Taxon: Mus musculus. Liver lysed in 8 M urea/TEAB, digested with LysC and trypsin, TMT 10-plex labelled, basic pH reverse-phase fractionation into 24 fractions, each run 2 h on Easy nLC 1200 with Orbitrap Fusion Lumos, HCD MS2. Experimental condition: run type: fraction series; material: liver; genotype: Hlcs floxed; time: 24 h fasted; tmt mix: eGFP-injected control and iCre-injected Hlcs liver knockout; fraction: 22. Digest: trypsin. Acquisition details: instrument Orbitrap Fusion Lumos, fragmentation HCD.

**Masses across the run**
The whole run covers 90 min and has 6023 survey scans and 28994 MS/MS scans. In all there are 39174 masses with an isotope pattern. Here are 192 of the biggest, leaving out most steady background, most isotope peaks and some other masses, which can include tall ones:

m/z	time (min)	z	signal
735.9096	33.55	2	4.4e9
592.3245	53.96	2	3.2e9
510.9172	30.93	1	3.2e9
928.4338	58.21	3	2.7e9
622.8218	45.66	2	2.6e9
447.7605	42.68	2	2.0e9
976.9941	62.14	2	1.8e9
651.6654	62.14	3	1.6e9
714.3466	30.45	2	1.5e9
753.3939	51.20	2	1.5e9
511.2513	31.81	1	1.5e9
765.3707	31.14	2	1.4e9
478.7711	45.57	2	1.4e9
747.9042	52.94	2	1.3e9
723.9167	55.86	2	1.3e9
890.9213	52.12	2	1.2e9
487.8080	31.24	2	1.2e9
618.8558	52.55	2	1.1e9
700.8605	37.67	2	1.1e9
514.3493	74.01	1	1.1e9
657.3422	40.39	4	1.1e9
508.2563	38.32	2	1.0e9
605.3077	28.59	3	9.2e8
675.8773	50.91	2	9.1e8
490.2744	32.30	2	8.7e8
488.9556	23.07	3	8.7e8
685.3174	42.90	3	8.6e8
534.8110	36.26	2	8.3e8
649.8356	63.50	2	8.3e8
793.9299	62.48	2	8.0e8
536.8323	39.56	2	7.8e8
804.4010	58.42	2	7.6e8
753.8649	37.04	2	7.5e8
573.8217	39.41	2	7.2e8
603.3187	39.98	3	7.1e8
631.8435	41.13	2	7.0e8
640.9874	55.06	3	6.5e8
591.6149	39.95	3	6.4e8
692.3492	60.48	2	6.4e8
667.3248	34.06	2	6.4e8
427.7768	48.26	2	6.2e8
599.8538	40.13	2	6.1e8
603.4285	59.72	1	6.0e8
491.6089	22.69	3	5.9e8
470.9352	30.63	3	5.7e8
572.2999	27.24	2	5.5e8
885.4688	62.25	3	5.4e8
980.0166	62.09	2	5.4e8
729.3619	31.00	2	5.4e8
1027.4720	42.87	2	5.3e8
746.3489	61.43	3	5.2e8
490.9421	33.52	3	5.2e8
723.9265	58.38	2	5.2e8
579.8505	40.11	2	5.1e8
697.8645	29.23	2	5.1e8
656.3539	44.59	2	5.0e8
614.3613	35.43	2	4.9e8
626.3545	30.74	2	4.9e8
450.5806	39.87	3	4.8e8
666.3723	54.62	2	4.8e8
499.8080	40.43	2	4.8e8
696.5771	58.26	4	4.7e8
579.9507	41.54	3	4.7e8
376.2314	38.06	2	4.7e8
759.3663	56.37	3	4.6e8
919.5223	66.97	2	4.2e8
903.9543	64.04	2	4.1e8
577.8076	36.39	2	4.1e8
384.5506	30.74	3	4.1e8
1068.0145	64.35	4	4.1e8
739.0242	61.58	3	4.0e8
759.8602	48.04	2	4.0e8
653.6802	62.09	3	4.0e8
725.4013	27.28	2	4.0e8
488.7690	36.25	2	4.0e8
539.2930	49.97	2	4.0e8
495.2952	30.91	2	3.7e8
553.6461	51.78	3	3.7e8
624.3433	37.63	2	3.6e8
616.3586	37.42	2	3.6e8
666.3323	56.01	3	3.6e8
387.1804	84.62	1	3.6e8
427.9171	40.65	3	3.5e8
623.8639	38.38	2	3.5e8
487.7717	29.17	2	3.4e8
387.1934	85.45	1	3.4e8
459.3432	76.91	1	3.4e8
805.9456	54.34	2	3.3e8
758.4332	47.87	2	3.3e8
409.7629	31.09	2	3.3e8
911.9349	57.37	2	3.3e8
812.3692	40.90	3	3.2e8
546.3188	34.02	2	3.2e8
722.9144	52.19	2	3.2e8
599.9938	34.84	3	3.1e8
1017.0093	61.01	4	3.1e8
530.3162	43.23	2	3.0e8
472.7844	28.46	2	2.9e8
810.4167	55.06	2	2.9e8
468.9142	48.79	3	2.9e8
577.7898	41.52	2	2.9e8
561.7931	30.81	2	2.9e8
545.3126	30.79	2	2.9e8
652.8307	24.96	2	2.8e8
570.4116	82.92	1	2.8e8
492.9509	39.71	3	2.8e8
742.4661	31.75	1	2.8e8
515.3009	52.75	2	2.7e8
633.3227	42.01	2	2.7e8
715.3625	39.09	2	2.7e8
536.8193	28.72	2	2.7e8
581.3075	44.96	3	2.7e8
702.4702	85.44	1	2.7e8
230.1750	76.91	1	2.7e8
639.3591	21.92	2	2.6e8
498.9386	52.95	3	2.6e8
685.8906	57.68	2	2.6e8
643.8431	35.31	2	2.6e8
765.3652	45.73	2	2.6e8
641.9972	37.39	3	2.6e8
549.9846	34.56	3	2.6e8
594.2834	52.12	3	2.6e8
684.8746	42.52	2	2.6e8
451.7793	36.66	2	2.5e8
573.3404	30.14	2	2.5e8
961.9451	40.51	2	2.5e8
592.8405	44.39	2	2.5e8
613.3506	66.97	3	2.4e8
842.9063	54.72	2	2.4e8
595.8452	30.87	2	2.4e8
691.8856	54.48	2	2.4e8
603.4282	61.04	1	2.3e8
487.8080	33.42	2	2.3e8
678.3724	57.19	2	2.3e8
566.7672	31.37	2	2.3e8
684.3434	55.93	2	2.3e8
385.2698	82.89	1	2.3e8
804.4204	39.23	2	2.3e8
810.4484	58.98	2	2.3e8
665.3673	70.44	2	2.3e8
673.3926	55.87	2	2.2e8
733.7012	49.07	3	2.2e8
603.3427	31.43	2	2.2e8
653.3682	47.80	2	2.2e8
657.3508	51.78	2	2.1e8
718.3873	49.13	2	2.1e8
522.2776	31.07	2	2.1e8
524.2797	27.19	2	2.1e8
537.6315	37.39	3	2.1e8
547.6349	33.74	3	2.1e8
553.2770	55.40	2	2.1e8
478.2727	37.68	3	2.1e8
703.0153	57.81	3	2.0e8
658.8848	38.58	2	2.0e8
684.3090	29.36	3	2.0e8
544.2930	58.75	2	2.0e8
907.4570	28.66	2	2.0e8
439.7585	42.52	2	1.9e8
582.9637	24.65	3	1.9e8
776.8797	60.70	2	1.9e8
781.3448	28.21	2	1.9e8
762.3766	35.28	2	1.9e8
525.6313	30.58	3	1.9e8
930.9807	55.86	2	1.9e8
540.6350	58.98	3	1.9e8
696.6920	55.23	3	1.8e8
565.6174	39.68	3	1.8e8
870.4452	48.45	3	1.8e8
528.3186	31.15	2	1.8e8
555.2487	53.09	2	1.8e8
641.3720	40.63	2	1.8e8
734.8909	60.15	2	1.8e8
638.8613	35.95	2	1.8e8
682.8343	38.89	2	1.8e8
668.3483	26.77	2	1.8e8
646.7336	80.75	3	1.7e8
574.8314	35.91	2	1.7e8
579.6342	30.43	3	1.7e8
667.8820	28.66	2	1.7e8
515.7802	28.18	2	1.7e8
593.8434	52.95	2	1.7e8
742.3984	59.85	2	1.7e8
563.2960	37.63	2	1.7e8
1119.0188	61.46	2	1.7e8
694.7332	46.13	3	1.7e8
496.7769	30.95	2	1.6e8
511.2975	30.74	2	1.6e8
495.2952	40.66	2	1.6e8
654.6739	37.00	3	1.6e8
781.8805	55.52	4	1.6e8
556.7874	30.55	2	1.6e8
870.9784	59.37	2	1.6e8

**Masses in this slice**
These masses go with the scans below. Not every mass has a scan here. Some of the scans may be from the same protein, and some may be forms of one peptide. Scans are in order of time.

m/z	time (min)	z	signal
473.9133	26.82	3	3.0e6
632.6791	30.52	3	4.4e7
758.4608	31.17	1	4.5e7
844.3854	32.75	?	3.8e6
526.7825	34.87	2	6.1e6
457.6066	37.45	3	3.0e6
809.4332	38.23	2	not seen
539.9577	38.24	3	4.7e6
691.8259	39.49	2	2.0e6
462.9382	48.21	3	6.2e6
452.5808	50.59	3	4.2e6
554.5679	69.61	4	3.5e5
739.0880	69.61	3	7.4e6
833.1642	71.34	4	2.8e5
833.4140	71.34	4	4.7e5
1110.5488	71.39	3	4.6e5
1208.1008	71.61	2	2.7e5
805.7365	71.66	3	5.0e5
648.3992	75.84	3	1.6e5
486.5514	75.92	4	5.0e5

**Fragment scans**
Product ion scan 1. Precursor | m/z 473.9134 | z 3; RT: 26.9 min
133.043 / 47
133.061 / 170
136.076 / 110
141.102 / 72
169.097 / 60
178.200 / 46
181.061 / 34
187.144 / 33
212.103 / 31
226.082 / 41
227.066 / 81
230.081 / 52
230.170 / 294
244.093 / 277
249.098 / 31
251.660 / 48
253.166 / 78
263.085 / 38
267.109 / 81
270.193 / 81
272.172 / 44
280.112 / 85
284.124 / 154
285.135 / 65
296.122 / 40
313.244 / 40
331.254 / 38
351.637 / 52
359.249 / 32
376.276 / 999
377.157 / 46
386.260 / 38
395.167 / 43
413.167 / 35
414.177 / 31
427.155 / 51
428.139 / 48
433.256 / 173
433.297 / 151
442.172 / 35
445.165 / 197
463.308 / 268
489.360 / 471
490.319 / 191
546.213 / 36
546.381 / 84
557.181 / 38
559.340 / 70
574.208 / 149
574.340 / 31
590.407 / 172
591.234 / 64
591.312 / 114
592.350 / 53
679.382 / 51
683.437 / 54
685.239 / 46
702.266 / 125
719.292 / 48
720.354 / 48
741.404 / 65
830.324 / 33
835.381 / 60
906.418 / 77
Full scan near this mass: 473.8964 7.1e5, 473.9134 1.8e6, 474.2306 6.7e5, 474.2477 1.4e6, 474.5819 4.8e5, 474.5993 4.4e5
Peptide matches:
#1 C(+57.02)FHEQQTLK(+229.16): 99%
Source protein: Selenocysteine lyase (Scly, Q9JLI6)
Fragment ions: 376.276 y1; 489.360 y2; 230.170 whole tag; 445.165 b3; 590.407 y3; 574.208 b4; 702.266 b5; 280.112 a2; 351.637 b5^2; 427.155 b3-18; 133.043 a1; 377.157 internal-HEQ-18; 685.239 b5-17; 395.167 internal-HEQ; 546.213 a4; 830.324 b6; 359.249 y1-17; 414.177 internal-FHE

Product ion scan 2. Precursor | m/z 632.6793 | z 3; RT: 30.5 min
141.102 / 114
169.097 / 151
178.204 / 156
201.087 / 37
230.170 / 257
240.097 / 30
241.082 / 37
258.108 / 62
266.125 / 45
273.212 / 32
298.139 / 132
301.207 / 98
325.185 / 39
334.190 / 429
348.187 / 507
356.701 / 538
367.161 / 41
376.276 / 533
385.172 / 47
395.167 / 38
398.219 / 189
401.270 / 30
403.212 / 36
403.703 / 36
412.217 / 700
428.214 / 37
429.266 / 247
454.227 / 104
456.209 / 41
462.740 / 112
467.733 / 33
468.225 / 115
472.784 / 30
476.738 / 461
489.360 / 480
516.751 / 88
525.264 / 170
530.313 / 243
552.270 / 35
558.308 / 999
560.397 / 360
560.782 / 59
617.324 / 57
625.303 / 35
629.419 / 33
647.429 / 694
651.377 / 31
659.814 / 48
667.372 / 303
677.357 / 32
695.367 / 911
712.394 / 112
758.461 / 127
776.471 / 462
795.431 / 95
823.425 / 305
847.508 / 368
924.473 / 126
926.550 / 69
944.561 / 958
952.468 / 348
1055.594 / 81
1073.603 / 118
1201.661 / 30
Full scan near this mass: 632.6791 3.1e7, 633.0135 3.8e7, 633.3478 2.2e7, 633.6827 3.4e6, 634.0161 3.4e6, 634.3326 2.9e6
Peptide matches:
#1 (+229.16)-AQEHQEPAESALK(+229.16): 99%
Source protein: Ubiquinone biosynthesis O-methyltransferase, mitochondrial (Coq3, Q8BMS4)
Fragment ions: 558.308 b3; 944.561 y7; 695.367 b4; 412.217 b5^2; 647.429 y4; 376.276 y1; 348.187 b4^2; 489.360 y2; 776.471 y5; 476.738 b6^2; 847.508 y6; 560.397 y3; 952.468 b6; 823.425 b5; 667.372 a4; 230.170 whole tag; 429.266 b2; 530.313 a3; 525.264 b7^2; 169.097 internal-PA; 298.139 internal-EPA; 758.461 y5-18; 924.473 a6; 1073.603 y8; 468.225 b6-17^2; 141.102 internal-PA-28; 301.207 b1; 795.431 a5; 516.751 b7-17^2; 1055.594 y8-18; 926.550 y7-18; 258.108 internal-QE; 560.782 b8^2; 659.814 b10-18^2; 385.172 internal-PAES; 266.125 internal-HQ; 456.209 internal-PAESA; 395.167 internal-QEH; 201.087 internal-AE; 403.212 b5-18^2; 403.703 b5-17^2; 625.303 b9^2; 552.270 b8-17^2; 467.733 b6-18^2; 629.419 y4-18; 273.212 a1; 677.357 b4-18; 240.097 internal-QE-18; 1201.661 y9; 472.784 y7^2; 401.270 a2

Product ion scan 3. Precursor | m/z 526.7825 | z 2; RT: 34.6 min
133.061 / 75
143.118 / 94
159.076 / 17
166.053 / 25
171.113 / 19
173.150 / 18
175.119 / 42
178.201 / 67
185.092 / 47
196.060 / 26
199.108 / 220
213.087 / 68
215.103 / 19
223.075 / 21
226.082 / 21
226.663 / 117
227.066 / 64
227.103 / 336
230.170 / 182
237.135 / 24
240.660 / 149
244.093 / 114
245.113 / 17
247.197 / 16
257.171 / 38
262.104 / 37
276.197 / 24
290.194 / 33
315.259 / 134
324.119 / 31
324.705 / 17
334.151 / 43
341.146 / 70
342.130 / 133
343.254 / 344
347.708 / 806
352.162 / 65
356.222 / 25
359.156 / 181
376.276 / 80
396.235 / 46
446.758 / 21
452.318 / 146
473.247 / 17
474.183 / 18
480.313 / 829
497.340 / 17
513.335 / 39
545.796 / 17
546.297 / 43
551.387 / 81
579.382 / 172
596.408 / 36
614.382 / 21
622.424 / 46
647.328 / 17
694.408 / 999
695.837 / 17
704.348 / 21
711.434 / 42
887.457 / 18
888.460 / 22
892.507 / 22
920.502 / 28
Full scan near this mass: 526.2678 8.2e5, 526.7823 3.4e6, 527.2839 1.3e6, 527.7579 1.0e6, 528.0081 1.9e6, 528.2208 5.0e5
Peptide matches:
#1 (+229.16)-LHVDPEN: 99%
Source protein: Hemoglobin subunit beta-1 (Hbb-b1, P02088) (or a close relative)
Fragment ions: 694.408 b4; 480.313 b2; 347.708 b4^2; 343.254 b1; 227.103 internal-PE; 199.108 internal-PE-28; 230.170 whole tag; 359.156 y3; 579.382 b3; 452.318 a2; 315.259 a1; 342.130 y3-17; 244.093 y2-18; 551.387 a3; 133.061 y1; 341.146 y3-18; 213.087 internal-DP; 352.162 internal-HVD; 185.092 internal-DP-28; 396.235 b5^2; 262.104 y2; 920.502 b6; 237.135 internal-HV; 892.507 a6; 215.103 internal-VD; 474.183 y4

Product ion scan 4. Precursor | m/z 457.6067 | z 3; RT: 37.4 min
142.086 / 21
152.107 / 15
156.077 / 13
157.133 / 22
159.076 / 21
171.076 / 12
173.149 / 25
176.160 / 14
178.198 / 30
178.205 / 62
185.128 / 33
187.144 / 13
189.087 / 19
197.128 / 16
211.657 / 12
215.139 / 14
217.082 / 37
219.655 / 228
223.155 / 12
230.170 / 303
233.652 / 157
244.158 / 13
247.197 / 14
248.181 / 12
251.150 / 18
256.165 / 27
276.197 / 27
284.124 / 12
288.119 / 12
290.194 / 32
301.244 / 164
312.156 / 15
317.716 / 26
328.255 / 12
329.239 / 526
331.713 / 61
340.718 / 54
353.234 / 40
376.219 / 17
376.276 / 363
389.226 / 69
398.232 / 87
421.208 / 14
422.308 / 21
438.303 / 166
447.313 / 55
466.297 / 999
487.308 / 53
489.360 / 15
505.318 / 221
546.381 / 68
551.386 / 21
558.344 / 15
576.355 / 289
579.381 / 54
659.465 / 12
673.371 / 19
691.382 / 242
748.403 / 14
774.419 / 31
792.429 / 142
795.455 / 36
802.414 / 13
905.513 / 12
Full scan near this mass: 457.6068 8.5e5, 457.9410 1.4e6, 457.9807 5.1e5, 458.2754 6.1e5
Peptide matches:
#1 (+229.16)-VHLTDAEK(+229.16): 99%
Source protein: Hemoglobin subunit beta-1 (Hbb-b1, P02088) (or a close relative)
Fragment ions: 466.297 b2; 329.239 b1; 376.276 y1; 230.170 whole tag; 576.355 y3; 691.382 y4; 505.318 y2; 438.303 a2; 301.244 a1; 233.652 b2^2; 792.429 y5; 398.232 b5^2; 389.226 b5-18^2; 331.713 b4-18^2; 340.718 b4^2; 579.381 b3; 487.308 y2-18; 217.082 internal-TD; 795.455 b5; 290.194 b3^2; 774.419 y5-18; 551.386 a3; 673.371 y4-18; 189.087 internal-TD-28; 251.150 internal-HL; 197.128 internal-LT-18; 558.344 y3-18; 215.139 internal-LT; 187.144 internal-LT-28; 244.158 y2-18^2; 288.119 internal-TDA; 223.155 internal-HL-28; 905.513 y6

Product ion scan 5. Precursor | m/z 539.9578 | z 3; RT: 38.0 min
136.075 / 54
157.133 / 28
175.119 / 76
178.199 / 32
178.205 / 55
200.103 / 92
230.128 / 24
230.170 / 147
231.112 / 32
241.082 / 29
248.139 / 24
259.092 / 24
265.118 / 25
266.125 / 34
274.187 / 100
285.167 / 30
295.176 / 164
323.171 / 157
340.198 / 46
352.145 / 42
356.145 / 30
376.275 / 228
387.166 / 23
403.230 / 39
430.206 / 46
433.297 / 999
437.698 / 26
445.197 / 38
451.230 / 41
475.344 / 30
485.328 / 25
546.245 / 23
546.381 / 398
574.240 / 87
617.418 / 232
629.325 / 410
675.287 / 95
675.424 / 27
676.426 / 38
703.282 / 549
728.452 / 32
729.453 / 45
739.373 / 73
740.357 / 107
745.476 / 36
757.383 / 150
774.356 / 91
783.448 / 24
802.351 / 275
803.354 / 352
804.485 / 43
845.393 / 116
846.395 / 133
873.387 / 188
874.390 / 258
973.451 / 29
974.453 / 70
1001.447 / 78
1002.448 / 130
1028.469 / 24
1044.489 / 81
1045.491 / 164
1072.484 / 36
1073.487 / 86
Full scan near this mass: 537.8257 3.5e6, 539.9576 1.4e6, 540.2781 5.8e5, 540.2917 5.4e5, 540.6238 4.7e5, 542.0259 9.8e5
Peptide matches:
#1 RQC(+57.02)EEVAQALGK(+229.16): 99%
Source protein: Galactokinase (Galk1, Q9R0N0)
Fragment ions: 433.297 y2; 703.282 b5; 546.381 y3; 802.351 b6; 617.418 y4; 376.275 y1; 873.387 b7; 230.170 whole tag; 845.393 a7; 675.287 a5; 200.103 internal-AQ; 774.356 a6; 574.240 b4; 1044.489 a9; 1001.447 b8; 352.145 b5^2; 445.197 b3; 1072.484 b9; 745.476 y5; 728.452 y5-17; 285.167 b2; 973.451 a8; 241.082 internal-EE-18; 259.092 internal-EE; 546.245 a4

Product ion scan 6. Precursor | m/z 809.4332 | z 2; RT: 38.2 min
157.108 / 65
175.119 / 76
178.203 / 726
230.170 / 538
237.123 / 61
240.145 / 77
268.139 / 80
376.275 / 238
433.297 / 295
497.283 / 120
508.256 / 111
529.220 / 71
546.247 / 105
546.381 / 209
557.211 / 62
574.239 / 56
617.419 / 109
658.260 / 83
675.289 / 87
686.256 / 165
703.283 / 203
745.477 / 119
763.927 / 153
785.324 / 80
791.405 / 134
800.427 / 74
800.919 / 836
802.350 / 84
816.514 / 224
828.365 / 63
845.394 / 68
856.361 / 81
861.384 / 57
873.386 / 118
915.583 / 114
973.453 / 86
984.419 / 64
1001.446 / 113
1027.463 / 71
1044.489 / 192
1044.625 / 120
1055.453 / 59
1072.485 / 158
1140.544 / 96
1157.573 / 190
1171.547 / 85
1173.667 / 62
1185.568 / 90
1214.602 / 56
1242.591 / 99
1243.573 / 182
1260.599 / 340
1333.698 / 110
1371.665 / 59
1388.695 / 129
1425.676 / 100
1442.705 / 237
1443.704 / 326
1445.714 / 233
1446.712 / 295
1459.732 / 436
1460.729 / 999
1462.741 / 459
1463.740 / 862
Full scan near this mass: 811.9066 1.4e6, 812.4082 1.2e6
Same neutral mass as scan 5, in a different charge state and at about the same time. Recurring here: scan 5's b7, b8, b9, y1, y2, y3, y4 and y5.
Peptide matches:
#1 RQC(+57.02)EEVAQALGK(+229.16): 99%
Source protein: Galactokinase (Galk1, Q9R0N0)
Fragment ions: 800.919 p-17^2; 230.170 whole tag; 433.297 y2; 376.275 y1; 816.514 y6; 546.381 y3; 703.283 b5; 1044.489 a9; 1157.573 a10; 686.256 b5-17; 1072.485 b9; 1044.625 y8; 745.477 y5; 873.386 b7; 915.583 y7; 1001.446 b8; 1333.698 y10; 617.419 y4; 546.247 a4; 1242.591 b11; 1185.568 b10; 675.289 a5; 973.453 a8; 802.350 b6; 856.361 b7-17; 268.139 b2-17; 785.324 b6-17; 800.427 p-18^2; 845.394 a7; 984.419 b8-17; 1173.667 y9; 557.211 b4-17; 1055.453 b9-17; 1214.602 a11; 574.239 b4

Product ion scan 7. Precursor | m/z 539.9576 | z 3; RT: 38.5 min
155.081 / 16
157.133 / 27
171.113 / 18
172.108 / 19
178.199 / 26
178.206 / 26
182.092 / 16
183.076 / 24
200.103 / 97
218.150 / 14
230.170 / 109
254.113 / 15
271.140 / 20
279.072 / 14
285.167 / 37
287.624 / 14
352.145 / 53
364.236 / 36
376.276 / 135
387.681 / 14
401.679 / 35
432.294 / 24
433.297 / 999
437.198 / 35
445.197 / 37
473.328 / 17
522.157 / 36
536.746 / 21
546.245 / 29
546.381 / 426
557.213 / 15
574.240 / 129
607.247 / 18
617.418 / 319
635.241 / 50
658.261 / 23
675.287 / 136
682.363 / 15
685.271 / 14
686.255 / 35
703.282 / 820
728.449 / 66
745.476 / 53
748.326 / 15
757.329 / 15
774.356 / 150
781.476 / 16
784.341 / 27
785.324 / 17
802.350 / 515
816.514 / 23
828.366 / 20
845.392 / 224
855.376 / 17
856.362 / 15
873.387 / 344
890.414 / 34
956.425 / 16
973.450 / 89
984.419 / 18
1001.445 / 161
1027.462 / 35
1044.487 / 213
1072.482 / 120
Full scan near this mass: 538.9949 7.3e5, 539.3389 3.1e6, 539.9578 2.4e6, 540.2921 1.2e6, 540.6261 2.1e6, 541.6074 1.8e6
The same precursor as scan 5 and at about the same time. The peaks in common include scan 5's b7, b8, b9, y1, y2, y3, y4 and y5.
Peptide matches:
#1 RQC(+57.02)EEVAQALGK(+229.16): 99%
Source protein: Galactokinase (Galk1, Q9R0N0)
Fragment ions: 433.297 y2; 703.282 b5; 802.350 b6; 546.381 y3; 873.387 b7; 617.418 y4; 845.392 a7; 1044.487 a9; 1001.445 b8; 774.356 a6; 675.287 a5; 376.276 y1; 574.240 b4; 1072.482 b9; 230.170 whole tag; 200.103 internal-AQ; 973.450 a8; 728.449 y5-17; 352.145 b5^2; 745.476 y5; 285.167 b2; 445.197 b3; 437.198 b7^2; 401.679 b6^2; 686.255 b5-17; 546.245 a4; 784.341 b6-18; 816.514 y6; 536.746 b9^2; 271.140 internal-AQA; 172.108 internal-AQ-28; 171.113 internal-VA; 984.419 b8-17; 855.376 b7-18; 785.324 b6-17; 557.213 b4-17; 856.362 b7-17; 287.624 b4^2; 685.271 b5-18

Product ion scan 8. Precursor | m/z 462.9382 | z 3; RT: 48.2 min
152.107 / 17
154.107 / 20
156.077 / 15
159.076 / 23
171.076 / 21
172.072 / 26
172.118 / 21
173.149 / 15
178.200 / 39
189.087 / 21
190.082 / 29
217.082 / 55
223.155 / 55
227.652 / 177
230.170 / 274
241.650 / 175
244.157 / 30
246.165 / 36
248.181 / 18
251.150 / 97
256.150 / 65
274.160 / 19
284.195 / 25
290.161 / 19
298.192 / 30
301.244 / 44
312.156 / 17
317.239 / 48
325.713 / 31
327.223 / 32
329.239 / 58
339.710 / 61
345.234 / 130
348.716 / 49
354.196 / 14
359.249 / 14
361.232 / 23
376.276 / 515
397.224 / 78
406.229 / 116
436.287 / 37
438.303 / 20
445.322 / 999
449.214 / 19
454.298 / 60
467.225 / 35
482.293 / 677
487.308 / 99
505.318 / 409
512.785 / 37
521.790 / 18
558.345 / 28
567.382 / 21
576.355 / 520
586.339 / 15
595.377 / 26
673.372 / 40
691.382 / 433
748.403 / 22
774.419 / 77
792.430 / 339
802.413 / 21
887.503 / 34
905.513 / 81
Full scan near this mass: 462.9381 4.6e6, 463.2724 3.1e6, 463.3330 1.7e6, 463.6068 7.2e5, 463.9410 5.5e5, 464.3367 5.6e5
Peptide matches:
#1 (+229.16)-VH(+15.99)LTDAEK(+229.16): 45%
#2 something else: 55%
Source protein: Hemoglobin subunit beta-1 (Hbb-b1, P02088) (or a close relative), if the peptide is right
Fragment ions: 482.293 b2; 576.355 y3; 376.276 y1; 691.382 y4; 505.318 y2; 792.430 y5; 230.170 whole tag; 241.650 b2^2; 406.229 b5^2; 487.308 y2-18; 905.513 y6; 397.224 b5-18^2; 774.419 y5-18; 339.710 b4-18^2; 454.298 a2; 329.239 b1; 217.082 internal-TD; 348.716 b4^2; 301.244 a1; 673.372 y4-18; 887.503 y6-18; 298.192 b3^2; 244.157 y2-18^2; 558.345 y3-18; 595.377 b3; 567.382 a3; 189.087 internal-TD-28; 359.249 y1-17

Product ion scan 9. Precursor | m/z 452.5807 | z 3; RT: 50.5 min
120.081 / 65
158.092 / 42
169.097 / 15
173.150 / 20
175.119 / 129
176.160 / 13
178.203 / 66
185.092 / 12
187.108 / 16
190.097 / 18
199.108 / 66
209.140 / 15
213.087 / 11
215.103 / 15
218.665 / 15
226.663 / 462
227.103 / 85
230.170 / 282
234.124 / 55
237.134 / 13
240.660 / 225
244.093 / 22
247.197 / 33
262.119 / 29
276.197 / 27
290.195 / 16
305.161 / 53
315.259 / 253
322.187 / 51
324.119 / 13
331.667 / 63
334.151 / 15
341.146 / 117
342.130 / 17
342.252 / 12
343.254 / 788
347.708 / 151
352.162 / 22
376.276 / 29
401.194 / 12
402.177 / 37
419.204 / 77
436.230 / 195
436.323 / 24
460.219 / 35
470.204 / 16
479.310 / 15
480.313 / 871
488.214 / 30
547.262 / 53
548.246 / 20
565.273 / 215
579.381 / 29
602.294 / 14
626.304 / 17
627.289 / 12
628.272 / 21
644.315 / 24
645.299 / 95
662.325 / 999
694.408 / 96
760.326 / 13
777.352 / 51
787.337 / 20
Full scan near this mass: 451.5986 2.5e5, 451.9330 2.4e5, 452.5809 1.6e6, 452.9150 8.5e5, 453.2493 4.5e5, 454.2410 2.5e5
Relative to scan 3, this peptide measures about 303.17 Da heavier. Shared peaks include scan 3's b1, b2, b3, b4 and b4^2. Shifted by that mass: scan 3's y1 to 436.230 (y3 here), y2 to 565.273 (y4 here), y3 to 662.325 (y5 here), y4 to 777.352 (y6 here).
Peptide matches:
#1 (+229.16)-LHVDPENFR: 99%
Source protein: Hemoglobin subunit beta-1 (Hbb-b1, P02088) (or a close relative)
Fragment ions: 662.325 y5; 480.313 b2; 343.254 b1; 230.170 whole tag; 315.259 a1; 240.660 b2^2; 565.273 y4; 436.230 y3; 347.708 b4^2; 175.119 y1; 341.146 internal-PEN; 694.408 b4; 645.299 y5-17; 227.103 internal-PE; 419.204 y3-17; 199.108 internal-PE-28; 120.081 immonium F; 331.667 y5^2; 234.124 internal-NF-28; 547.262 y4-18; 305.161 y2-17; 322.187 y2; 777.352 y6; 158.092 y1-17; 488.214 internal-PENF; 579.381 b3; 262.119 internal-NF; 644.315 y5-18; 352.162 internal-HVD; 244.093 internal-EN; 548.246 y4-17; 342.130 internal-DPE; 187.108 internal-VD-28; 290.195 b3^2; 209.140 internal-HV-28; 215.103 internal-VD; 760.326 y6-17; 324.119 internal-DPE-18; 237.134 internal-HV; 185.092 internal-DP-28; 213.087 internal-DP

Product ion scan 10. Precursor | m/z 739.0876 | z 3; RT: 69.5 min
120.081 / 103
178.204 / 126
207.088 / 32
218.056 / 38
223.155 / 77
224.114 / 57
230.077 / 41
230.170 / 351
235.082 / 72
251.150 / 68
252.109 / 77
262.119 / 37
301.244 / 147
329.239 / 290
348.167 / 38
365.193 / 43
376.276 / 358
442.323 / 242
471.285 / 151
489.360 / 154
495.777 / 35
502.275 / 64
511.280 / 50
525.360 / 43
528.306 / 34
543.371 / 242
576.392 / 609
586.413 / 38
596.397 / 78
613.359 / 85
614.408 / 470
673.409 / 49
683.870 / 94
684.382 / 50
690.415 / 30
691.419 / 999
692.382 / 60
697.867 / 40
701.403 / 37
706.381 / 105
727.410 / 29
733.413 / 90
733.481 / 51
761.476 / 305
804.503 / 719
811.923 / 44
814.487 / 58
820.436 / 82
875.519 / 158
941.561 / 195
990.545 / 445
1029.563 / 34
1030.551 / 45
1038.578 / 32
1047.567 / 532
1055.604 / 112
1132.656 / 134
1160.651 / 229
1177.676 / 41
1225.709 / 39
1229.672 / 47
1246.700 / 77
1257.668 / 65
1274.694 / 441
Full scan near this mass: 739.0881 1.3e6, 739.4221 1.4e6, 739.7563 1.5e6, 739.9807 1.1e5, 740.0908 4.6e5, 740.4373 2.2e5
Peptide matches:
#1 (+229.16)-VITAFNDGLNHLDSLK(+229.16): 99%
Source protein: Hemoglobin subunit beta-1 (Hbb-b1, P02088) (or a close relative)
Fragment ions: 691.419 y4; 804.503 y5; 576.392 y3; 1047.567 b8; 614.408 b4; 990.545 b7; 1274.694 b10; 376.276 y1; 230.170 whole tag; 761.476 b5; 329.239 b1; 543.371 b3; 442.323 b2; 1160.651 b9; 941.561 y6; 875.519 b6; 489.360 y2; 471.285 y6^2; 301.244 a1; 1132.656 a9; 1055.604 y7; 706.381 b11^2; 120.081 immonium F; 733.413 p-17^3; 613.359 y9^2; 820.436 b13^2; 596.397 b4-18; 252.109 internal-NH; 223.155 internal-HL-28; 1246.700 a10; 251.150 internal-HL; 1257.668 b10-17; 224.114 internal-NH-28; 733.481 a5; 673.409 y4-18; 811.923 b13-17^2; 365.193 internal-LNH; 525.360 b3-18; 230.077 internal-ND; 697.867 b11-17^2; 1225.709 y9; 586.413 a4; 262.119 internal-FN; 1029.563 b8-18; 528.306 y7^2; 1038.578 y7-17

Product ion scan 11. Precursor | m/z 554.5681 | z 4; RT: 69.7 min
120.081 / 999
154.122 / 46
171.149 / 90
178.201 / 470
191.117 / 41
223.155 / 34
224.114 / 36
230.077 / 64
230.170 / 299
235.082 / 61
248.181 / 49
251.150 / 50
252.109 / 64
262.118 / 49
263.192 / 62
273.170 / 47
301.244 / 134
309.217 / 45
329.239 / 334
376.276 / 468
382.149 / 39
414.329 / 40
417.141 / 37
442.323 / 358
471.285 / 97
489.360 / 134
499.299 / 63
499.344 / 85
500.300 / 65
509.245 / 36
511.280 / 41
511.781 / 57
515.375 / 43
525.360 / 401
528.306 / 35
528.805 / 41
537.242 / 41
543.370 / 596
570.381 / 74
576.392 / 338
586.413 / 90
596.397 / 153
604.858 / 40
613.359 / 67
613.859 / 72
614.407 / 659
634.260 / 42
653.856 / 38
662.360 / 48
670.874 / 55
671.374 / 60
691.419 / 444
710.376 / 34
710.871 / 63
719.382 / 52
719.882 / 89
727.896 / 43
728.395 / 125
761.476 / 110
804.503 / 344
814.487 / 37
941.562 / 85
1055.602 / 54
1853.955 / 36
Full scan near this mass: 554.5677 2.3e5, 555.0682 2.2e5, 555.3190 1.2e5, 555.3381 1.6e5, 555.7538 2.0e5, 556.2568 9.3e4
The same neutral mass as scan 10, in a different charge state and at about the same time. The peaks in common include that scan's y3, y4, y5, y6, y6^2, y7, y7^2 and y9^2.
Peptide matches:
#1 (+229.16)-VITAFNDGLNHLDSLK(+229.16): 99%
Source protein: Hemoglobin subunit beta-1 (Hbb-b1, P02088) (or a close relative)
Fragment ions: 120.081 immonium F; 614.407 b4; 543.370 b3; 376.276 y1; 691.419 y4; 525.360 b3-18; 442.323 b2; 804.503 y5; 576.392 y3; 329.239 b1; 230.170 whole tag; 596.397 b4-18; 489.360 y2; 301.244 a1; 761.476 b5; 471.285 y6^2; 586.413 a4; 719.882 y11-17^2 M+1; 941.562 y6; 613.859 y9^2 M+1; 613.359 y9^2; 252.109 internal-NH; 230.077 internal-ND; 671.374 y10^2 M+1; 670.874 y10^2; 1055.602 y7; 719.382 y11-17^2; 251.150 internal-HL; 262.118 internal-FN; 662.360 y10-17^2; 515.375 a3; 727.896 y11^2; 528.805 y7^2 M+1; 414.329 a2; 224.114 internal-NH-28; 528.306 y7^2; 223.155 internal-HL-28

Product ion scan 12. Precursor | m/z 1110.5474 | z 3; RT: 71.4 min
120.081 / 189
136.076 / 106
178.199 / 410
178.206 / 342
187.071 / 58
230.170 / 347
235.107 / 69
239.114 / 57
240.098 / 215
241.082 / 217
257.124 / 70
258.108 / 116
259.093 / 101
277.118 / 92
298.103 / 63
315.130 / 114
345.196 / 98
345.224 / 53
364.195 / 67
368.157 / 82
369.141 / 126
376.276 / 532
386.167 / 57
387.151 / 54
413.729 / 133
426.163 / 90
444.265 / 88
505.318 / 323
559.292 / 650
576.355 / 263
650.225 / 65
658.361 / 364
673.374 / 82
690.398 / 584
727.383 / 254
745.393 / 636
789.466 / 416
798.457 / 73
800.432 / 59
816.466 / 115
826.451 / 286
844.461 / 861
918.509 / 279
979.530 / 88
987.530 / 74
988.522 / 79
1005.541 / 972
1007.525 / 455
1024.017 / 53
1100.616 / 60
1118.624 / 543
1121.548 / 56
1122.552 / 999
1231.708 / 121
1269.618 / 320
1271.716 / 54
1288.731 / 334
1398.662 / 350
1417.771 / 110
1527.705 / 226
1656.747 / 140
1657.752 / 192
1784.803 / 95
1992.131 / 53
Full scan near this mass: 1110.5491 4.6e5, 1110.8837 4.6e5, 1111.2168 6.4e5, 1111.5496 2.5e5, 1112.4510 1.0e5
Peptide matches:
#1 (+229.16)-DVDVSVYDFEEEQQEGLLSEVNAEK(+229.16): 99%
Source protein: Transcriptional repressor CTCF (Ctcf, Q61164)
Fragment ions: 1122.552 b8; 1005.541 y7; 844.461 b6; 559.292 b3; 745.393 b5; 690.398 y4; 1118.624 y8; 376.276 y1; 1007.525 b7; 789.466 y5; 658.361 b4; 1398.662 b10; 230.170 whole tag; 1288.731 y10; 505.318 y2; 1269.618 b9; 826.451 b6-18; 918.509 y6; 576.355 y3; 727.383 b5-18; 1527.705 b11; 241.082 internal-EE-18; 240.098 internal-EQ-18; 1657.752 b12 M+1; 120.081 immonium F; 1656.747 b12; 369.141 internal-EEQ-18; 1231.708 y9; 258.108 internal-EQ; 816.466 a6; 315.130 internal-QEG; 1417.771 y11; 136.076 immonium Y; 259.093 internal-EE; 345.196 b1; 1784.803 b13; 277.118 internal-FE; 426.163 internal-YDF; 979.530 a7; 444.265 b2; 368.157 internal-EQQ-18; 673.374 y4-17; 988.522 y7-17; 987.530 y7-18; 257.124 internal-QQ; 1100.616 y8-18; 187.071 internal-EG; 386.167 internal-EQQ; 387.151 internal-EEQ

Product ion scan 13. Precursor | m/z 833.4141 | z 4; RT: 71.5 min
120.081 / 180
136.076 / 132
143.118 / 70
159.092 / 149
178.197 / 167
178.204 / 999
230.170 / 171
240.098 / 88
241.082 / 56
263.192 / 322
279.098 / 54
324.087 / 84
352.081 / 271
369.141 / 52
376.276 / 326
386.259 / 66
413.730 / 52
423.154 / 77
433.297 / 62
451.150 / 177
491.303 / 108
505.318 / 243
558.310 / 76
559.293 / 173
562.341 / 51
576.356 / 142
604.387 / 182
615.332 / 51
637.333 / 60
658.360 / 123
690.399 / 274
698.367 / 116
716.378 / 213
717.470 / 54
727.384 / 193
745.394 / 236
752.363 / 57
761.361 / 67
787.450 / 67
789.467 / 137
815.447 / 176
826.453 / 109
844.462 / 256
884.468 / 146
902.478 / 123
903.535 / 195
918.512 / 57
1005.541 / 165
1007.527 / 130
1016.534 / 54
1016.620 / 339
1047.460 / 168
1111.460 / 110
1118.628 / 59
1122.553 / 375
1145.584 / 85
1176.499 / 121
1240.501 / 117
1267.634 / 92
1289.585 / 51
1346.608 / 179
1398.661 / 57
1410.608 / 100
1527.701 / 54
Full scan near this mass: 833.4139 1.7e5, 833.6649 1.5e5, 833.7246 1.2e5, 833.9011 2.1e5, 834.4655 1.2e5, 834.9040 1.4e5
Peptide matches:
#1 (+229.16)-DVDVSVYDFEEEQQEGLLSEVNAEK(+229.16) as its M+1 isotope: 99%
Source protein: Transcriptional repressor CTCF (Ctcf, Q61164)
Fragment ions: 1122.553 b8; 376.276 y1; 690.399 y4; 844.462 b6; 505.318 y2; 745.394 b5; 727.384 b5-18; 120.081 immonium F; 559.293 b3; 230.170 whole tag; 1005.541 y7; 576.356 y3; 789.467 y5; 136.076 immonium Y; 1007.527 b7; 658.360 b4; 826.453 b6-18; 1118.628 y8; 918.512 y6; 1398.661 b10; 1527.701 b11

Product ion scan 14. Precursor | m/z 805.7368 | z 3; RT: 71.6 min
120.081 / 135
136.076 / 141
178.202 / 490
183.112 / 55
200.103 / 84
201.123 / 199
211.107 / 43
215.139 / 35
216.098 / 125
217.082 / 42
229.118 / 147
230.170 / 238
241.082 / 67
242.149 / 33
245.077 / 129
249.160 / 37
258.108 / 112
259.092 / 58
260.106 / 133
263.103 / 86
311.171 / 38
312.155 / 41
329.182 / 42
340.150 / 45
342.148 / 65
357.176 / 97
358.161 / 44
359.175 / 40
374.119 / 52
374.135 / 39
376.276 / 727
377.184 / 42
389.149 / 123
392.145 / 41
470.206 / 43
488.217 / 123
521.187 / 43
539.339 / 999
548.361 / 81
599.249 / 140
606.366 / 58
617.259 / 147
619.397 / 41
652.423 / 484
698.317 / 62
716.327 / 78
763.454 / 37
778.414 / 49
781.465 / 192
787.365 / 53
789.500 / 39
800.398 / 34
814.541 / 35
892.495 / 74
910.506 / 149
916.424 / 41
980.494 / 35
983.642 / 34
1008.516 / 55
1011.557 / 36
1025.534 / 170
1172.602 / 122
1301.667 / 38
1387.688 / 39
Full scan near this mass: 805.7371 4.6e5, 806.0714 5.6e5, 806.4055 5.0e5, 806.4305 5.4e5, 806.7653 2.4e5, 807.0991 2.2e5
Peptide matches:
#1 EVMQEVAQLSQFDEELYK(+229.16): 99%
Source protein: Serine--tRNA ligase, cytoplasmic (Sars1, P26638)
Fragment ions: 539.339 y2; 376.276 y1; 652.423 y3; 230.170 whole tag; 201.123 a2; 781.465 y4; 1025.534 y6; 910.506 y5; 229.118 b2; 617.259 b5; 136.076 immonium Y; 599.249 b5-18; 120.081 immonium F; 260.106 internal-MQ; 245.077 internal-DE; 216.098 internal-SQ; 488.217 b4; 389.149 internal-MQE; 1172.602 y7; 258.108 internal-QE; 357.176 internal-QEV; 263.103 internal-FD; 200.103 internal-AQ; 716.327 b6; 892.495 y5-18; 241.082 internal-EE-18; 342.148 b3-18; 698.317 b6-18; 259.092 internal-EE; 1008.516 y6-17; 787.365 b7; 374.119 internal-DEE; 521.187 internal-FDEE; 470.206 b4-18; 211.107 b2-18; 217.082 internal-DE-28; 329.182 internal-QLS; 392.145 internal-FDE; 359.175 internal-VMQ; 374.135 internal-FDE-18; 1387.688 y9; 311.171 internal-QLS-18; 763.454 y4-18; 242.149 internal-QL

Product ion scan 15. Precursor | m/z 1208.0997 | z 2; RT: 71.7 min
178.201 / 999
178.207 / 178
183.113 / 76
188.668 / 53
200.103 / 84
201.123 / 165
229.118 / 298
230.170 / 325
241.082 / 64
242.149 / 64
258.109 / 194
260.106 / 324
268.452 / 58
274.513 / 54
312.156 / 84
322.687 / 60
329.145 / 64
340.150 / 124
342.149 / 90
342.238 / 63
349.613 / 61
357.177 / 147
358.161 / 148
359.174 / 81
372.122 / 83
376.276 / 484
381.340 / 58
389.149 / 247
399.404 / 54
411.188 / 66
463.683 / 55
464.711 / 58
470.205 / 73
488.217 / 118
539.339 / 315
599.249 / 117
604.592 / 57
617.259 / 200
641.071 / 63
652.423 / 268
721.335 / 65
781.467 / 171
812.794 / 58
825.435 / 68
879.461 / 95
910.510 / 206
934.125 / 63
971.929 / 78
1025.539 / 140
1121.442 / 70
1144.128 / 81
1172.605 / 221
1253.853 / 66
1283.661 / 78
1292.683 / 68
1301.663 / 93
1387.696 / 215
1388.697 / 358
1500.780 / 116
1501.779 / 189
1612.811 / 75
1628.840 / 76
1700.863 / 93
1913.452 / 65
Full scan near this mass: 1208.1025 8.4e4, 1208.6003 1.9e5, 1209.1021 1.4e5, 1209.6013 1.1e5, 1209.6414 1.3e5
Same neutral mass as scan 14, in a different charge state and at about the same time. The peaks in common include scan 14's y1, y2, y3, y4, y5, y6, y7 and y9.
Peptide matches:
#1 EVMQEVAQLSQFDEELYK(+229.16): 99%
Source protein: Serine--tRNA ligase, cytoplasmic (Sars1, P26638)
Fragment ions: 376.276 y1; 1388.697 y9 M+1; 230.170 whole tag; 539.339 y2; 229.118 b2; 652.423 y3; 389.149 internal-MQE; 1172.605 y7; 1387.696 y9; 910.510 y5; 617.259 b5; 1501.779 y10 M+1; 781.467 y4; 201.123 a2; 357.177 internal-QEV; 1025.539 y6; 488.217 b4; 599.249 b5-18; 1500.780 y10; 342.149 b3-18; 359.174 internal-VMQ; 1628.840 y11; 470.205 b4-18

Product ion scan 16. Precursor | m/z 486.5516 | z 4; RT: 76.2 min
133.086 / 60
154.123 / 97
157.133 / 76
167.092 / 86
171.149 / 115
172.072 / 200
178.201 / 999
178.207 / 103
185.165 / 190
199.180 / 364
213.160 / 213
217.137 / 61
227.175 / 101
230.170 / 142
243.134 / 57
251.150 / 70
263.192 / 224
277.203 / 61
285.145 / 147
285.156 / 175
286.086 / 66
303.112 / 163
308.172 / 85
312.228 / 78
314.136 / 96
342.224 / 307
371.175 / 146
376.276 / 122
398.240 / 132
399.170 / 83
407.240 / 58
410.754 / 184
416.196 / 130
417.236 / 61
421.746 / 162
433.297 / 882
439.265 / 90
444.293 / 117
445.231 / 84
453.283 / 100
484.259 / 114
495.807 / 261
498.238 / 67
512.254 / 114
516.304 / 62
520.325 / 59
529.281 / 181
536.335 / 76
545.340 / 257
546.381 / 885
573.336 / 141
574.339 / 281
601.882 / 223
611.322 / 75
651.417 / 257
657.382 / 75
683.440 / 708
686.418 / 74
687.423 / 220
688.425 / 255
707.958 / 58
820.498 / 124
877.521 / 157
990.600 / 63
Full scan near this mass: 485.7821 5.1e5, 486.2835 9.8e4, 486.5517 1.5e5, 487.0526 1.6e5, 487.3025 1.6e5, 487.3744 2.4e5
Peptide matches:
#1 LLGNMIVIVLGHHLGK(+229.16): 99%
Source protein: Hemoglobin subunit beta-1 (Hbb-b1, P02088) (or a close relative)
Fragment ions: 546.381 y3; 433.297 y2; 683.440 y4; 199.180 a2; 342.224 y4^2; 495.807 y7^2; 651.417 y10^2; 545.340 y8^2; 601.882 y9^2; 213.160 internal-IV; 172.072 internal-GN; 185.165 internal-IV-28; 410.754 y5^2; 529.281 b5; 285.156 internal-LGN; 303.112 internal-GNM; 877.521 y6; 230.170 whole tag; 398.240 b4; 416.196 internal-LGNM; 820.498 y5; 376.276 y1; 512.254 b5-17; 227.175 b2; 439.265 y6^2; 308.172 internal-LGH; 445.231 internal-LGHH; 312.228 internal-VIV; 251.150 internal-HL; 990.600 y7; 407.240 internal-VLGH; 707.958 y11^2

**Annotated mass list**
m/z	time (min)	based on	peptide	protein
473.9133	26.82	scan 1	C(+57.02)FHEQQTLK(+229.16)	Scly
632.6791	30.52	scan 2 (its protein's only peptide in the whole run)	(+229.16)-AQEHQEPAESALK(+229.16)	Coq3 (rests on one peptide)
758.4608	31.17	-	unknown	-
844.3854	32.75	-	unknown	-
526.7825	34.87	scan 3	(+229.16)-LHVDPEN	Hbb-b1 (or a close relative)
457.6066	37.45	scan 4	(+229.16)-VHLTDAEK(+229.16)	Hbb-b1 (or a close relative)
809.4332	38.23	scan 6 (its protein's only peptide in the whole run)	RQC(+57.02)EEVAQALGK(+229.16)	Galk1 (rests on one peptide)
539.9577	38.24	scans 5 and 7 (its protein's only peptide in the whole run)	RQC(+57.02)EEVAQALGK(+229.16)	Galk1 (rests on one peptide)
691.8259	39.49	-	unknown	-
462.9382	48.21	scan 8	(+229.16)-VH(+15.99)LTDAEK(+229.16) (only a guess)	Hbb-b1 (or a close relative), if the peptide is right
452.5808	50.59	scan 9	(+229.16)-LHVDPENFR	Hbb-b1 (or a close relative)
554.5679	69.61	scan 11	(+229.16)-VITAFNDGLNHLDSLK(+229.16)	Hbb-b1 (or a close relative)
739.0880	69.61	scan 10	(+229.16)-VITAFNDGLNHLDSLK(+229.16)	Hbb-b1 (or a close relative)
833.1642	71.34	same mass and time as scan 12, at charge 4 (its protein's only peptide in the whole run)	(+229.16)-DVDVSVYDFEEEQQEGLLSEVNAEK(+229.16)	Ctcf (rests on one peptide)
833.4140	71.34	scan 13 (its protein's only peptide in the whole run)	(+229.16)-DVDVSVYDFEEEQQEGLLSEVNAEK(+229.16) as its M+1 isotope	Ctcf (rests on one peptide)
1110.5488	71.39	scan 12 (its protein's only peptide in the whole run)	(+229.16)-DVDVSVYDFEEEQQEGLLSEVNAEK(+229.16)	Ctcf (rests on one peptide)
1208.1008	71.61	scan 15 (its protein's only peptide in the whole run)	EVMQEVAQLSQFDEELYK(+229.16)	Sars1 (rests on one peptide)
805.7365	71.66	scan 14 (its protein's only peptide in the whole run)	EVMQEVAQLSQFDEELYK(+229.16)	Sars1 (rests on one peptide)
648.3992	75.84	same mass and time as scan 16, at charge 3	LLGNMIVIVLGHHLGK(+229.16)	Hbb-b1 (or a close relative)
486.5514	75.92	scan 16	LLGNMIVIVLGHHLGK(+229.16)	Hbb-b1 (or a close relative)

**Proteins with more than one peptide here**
- Scans 3, 4, 9, 10, 11 and 16: 5 peptides of Hemoglobin subunit beta-1 (Hbb-b1, P02088). These scans cover residues 2-9, 68-83 and 97-121 of its 147 residues. 3 of the peptides could also come from a close relative. Scan 8 may belong here too.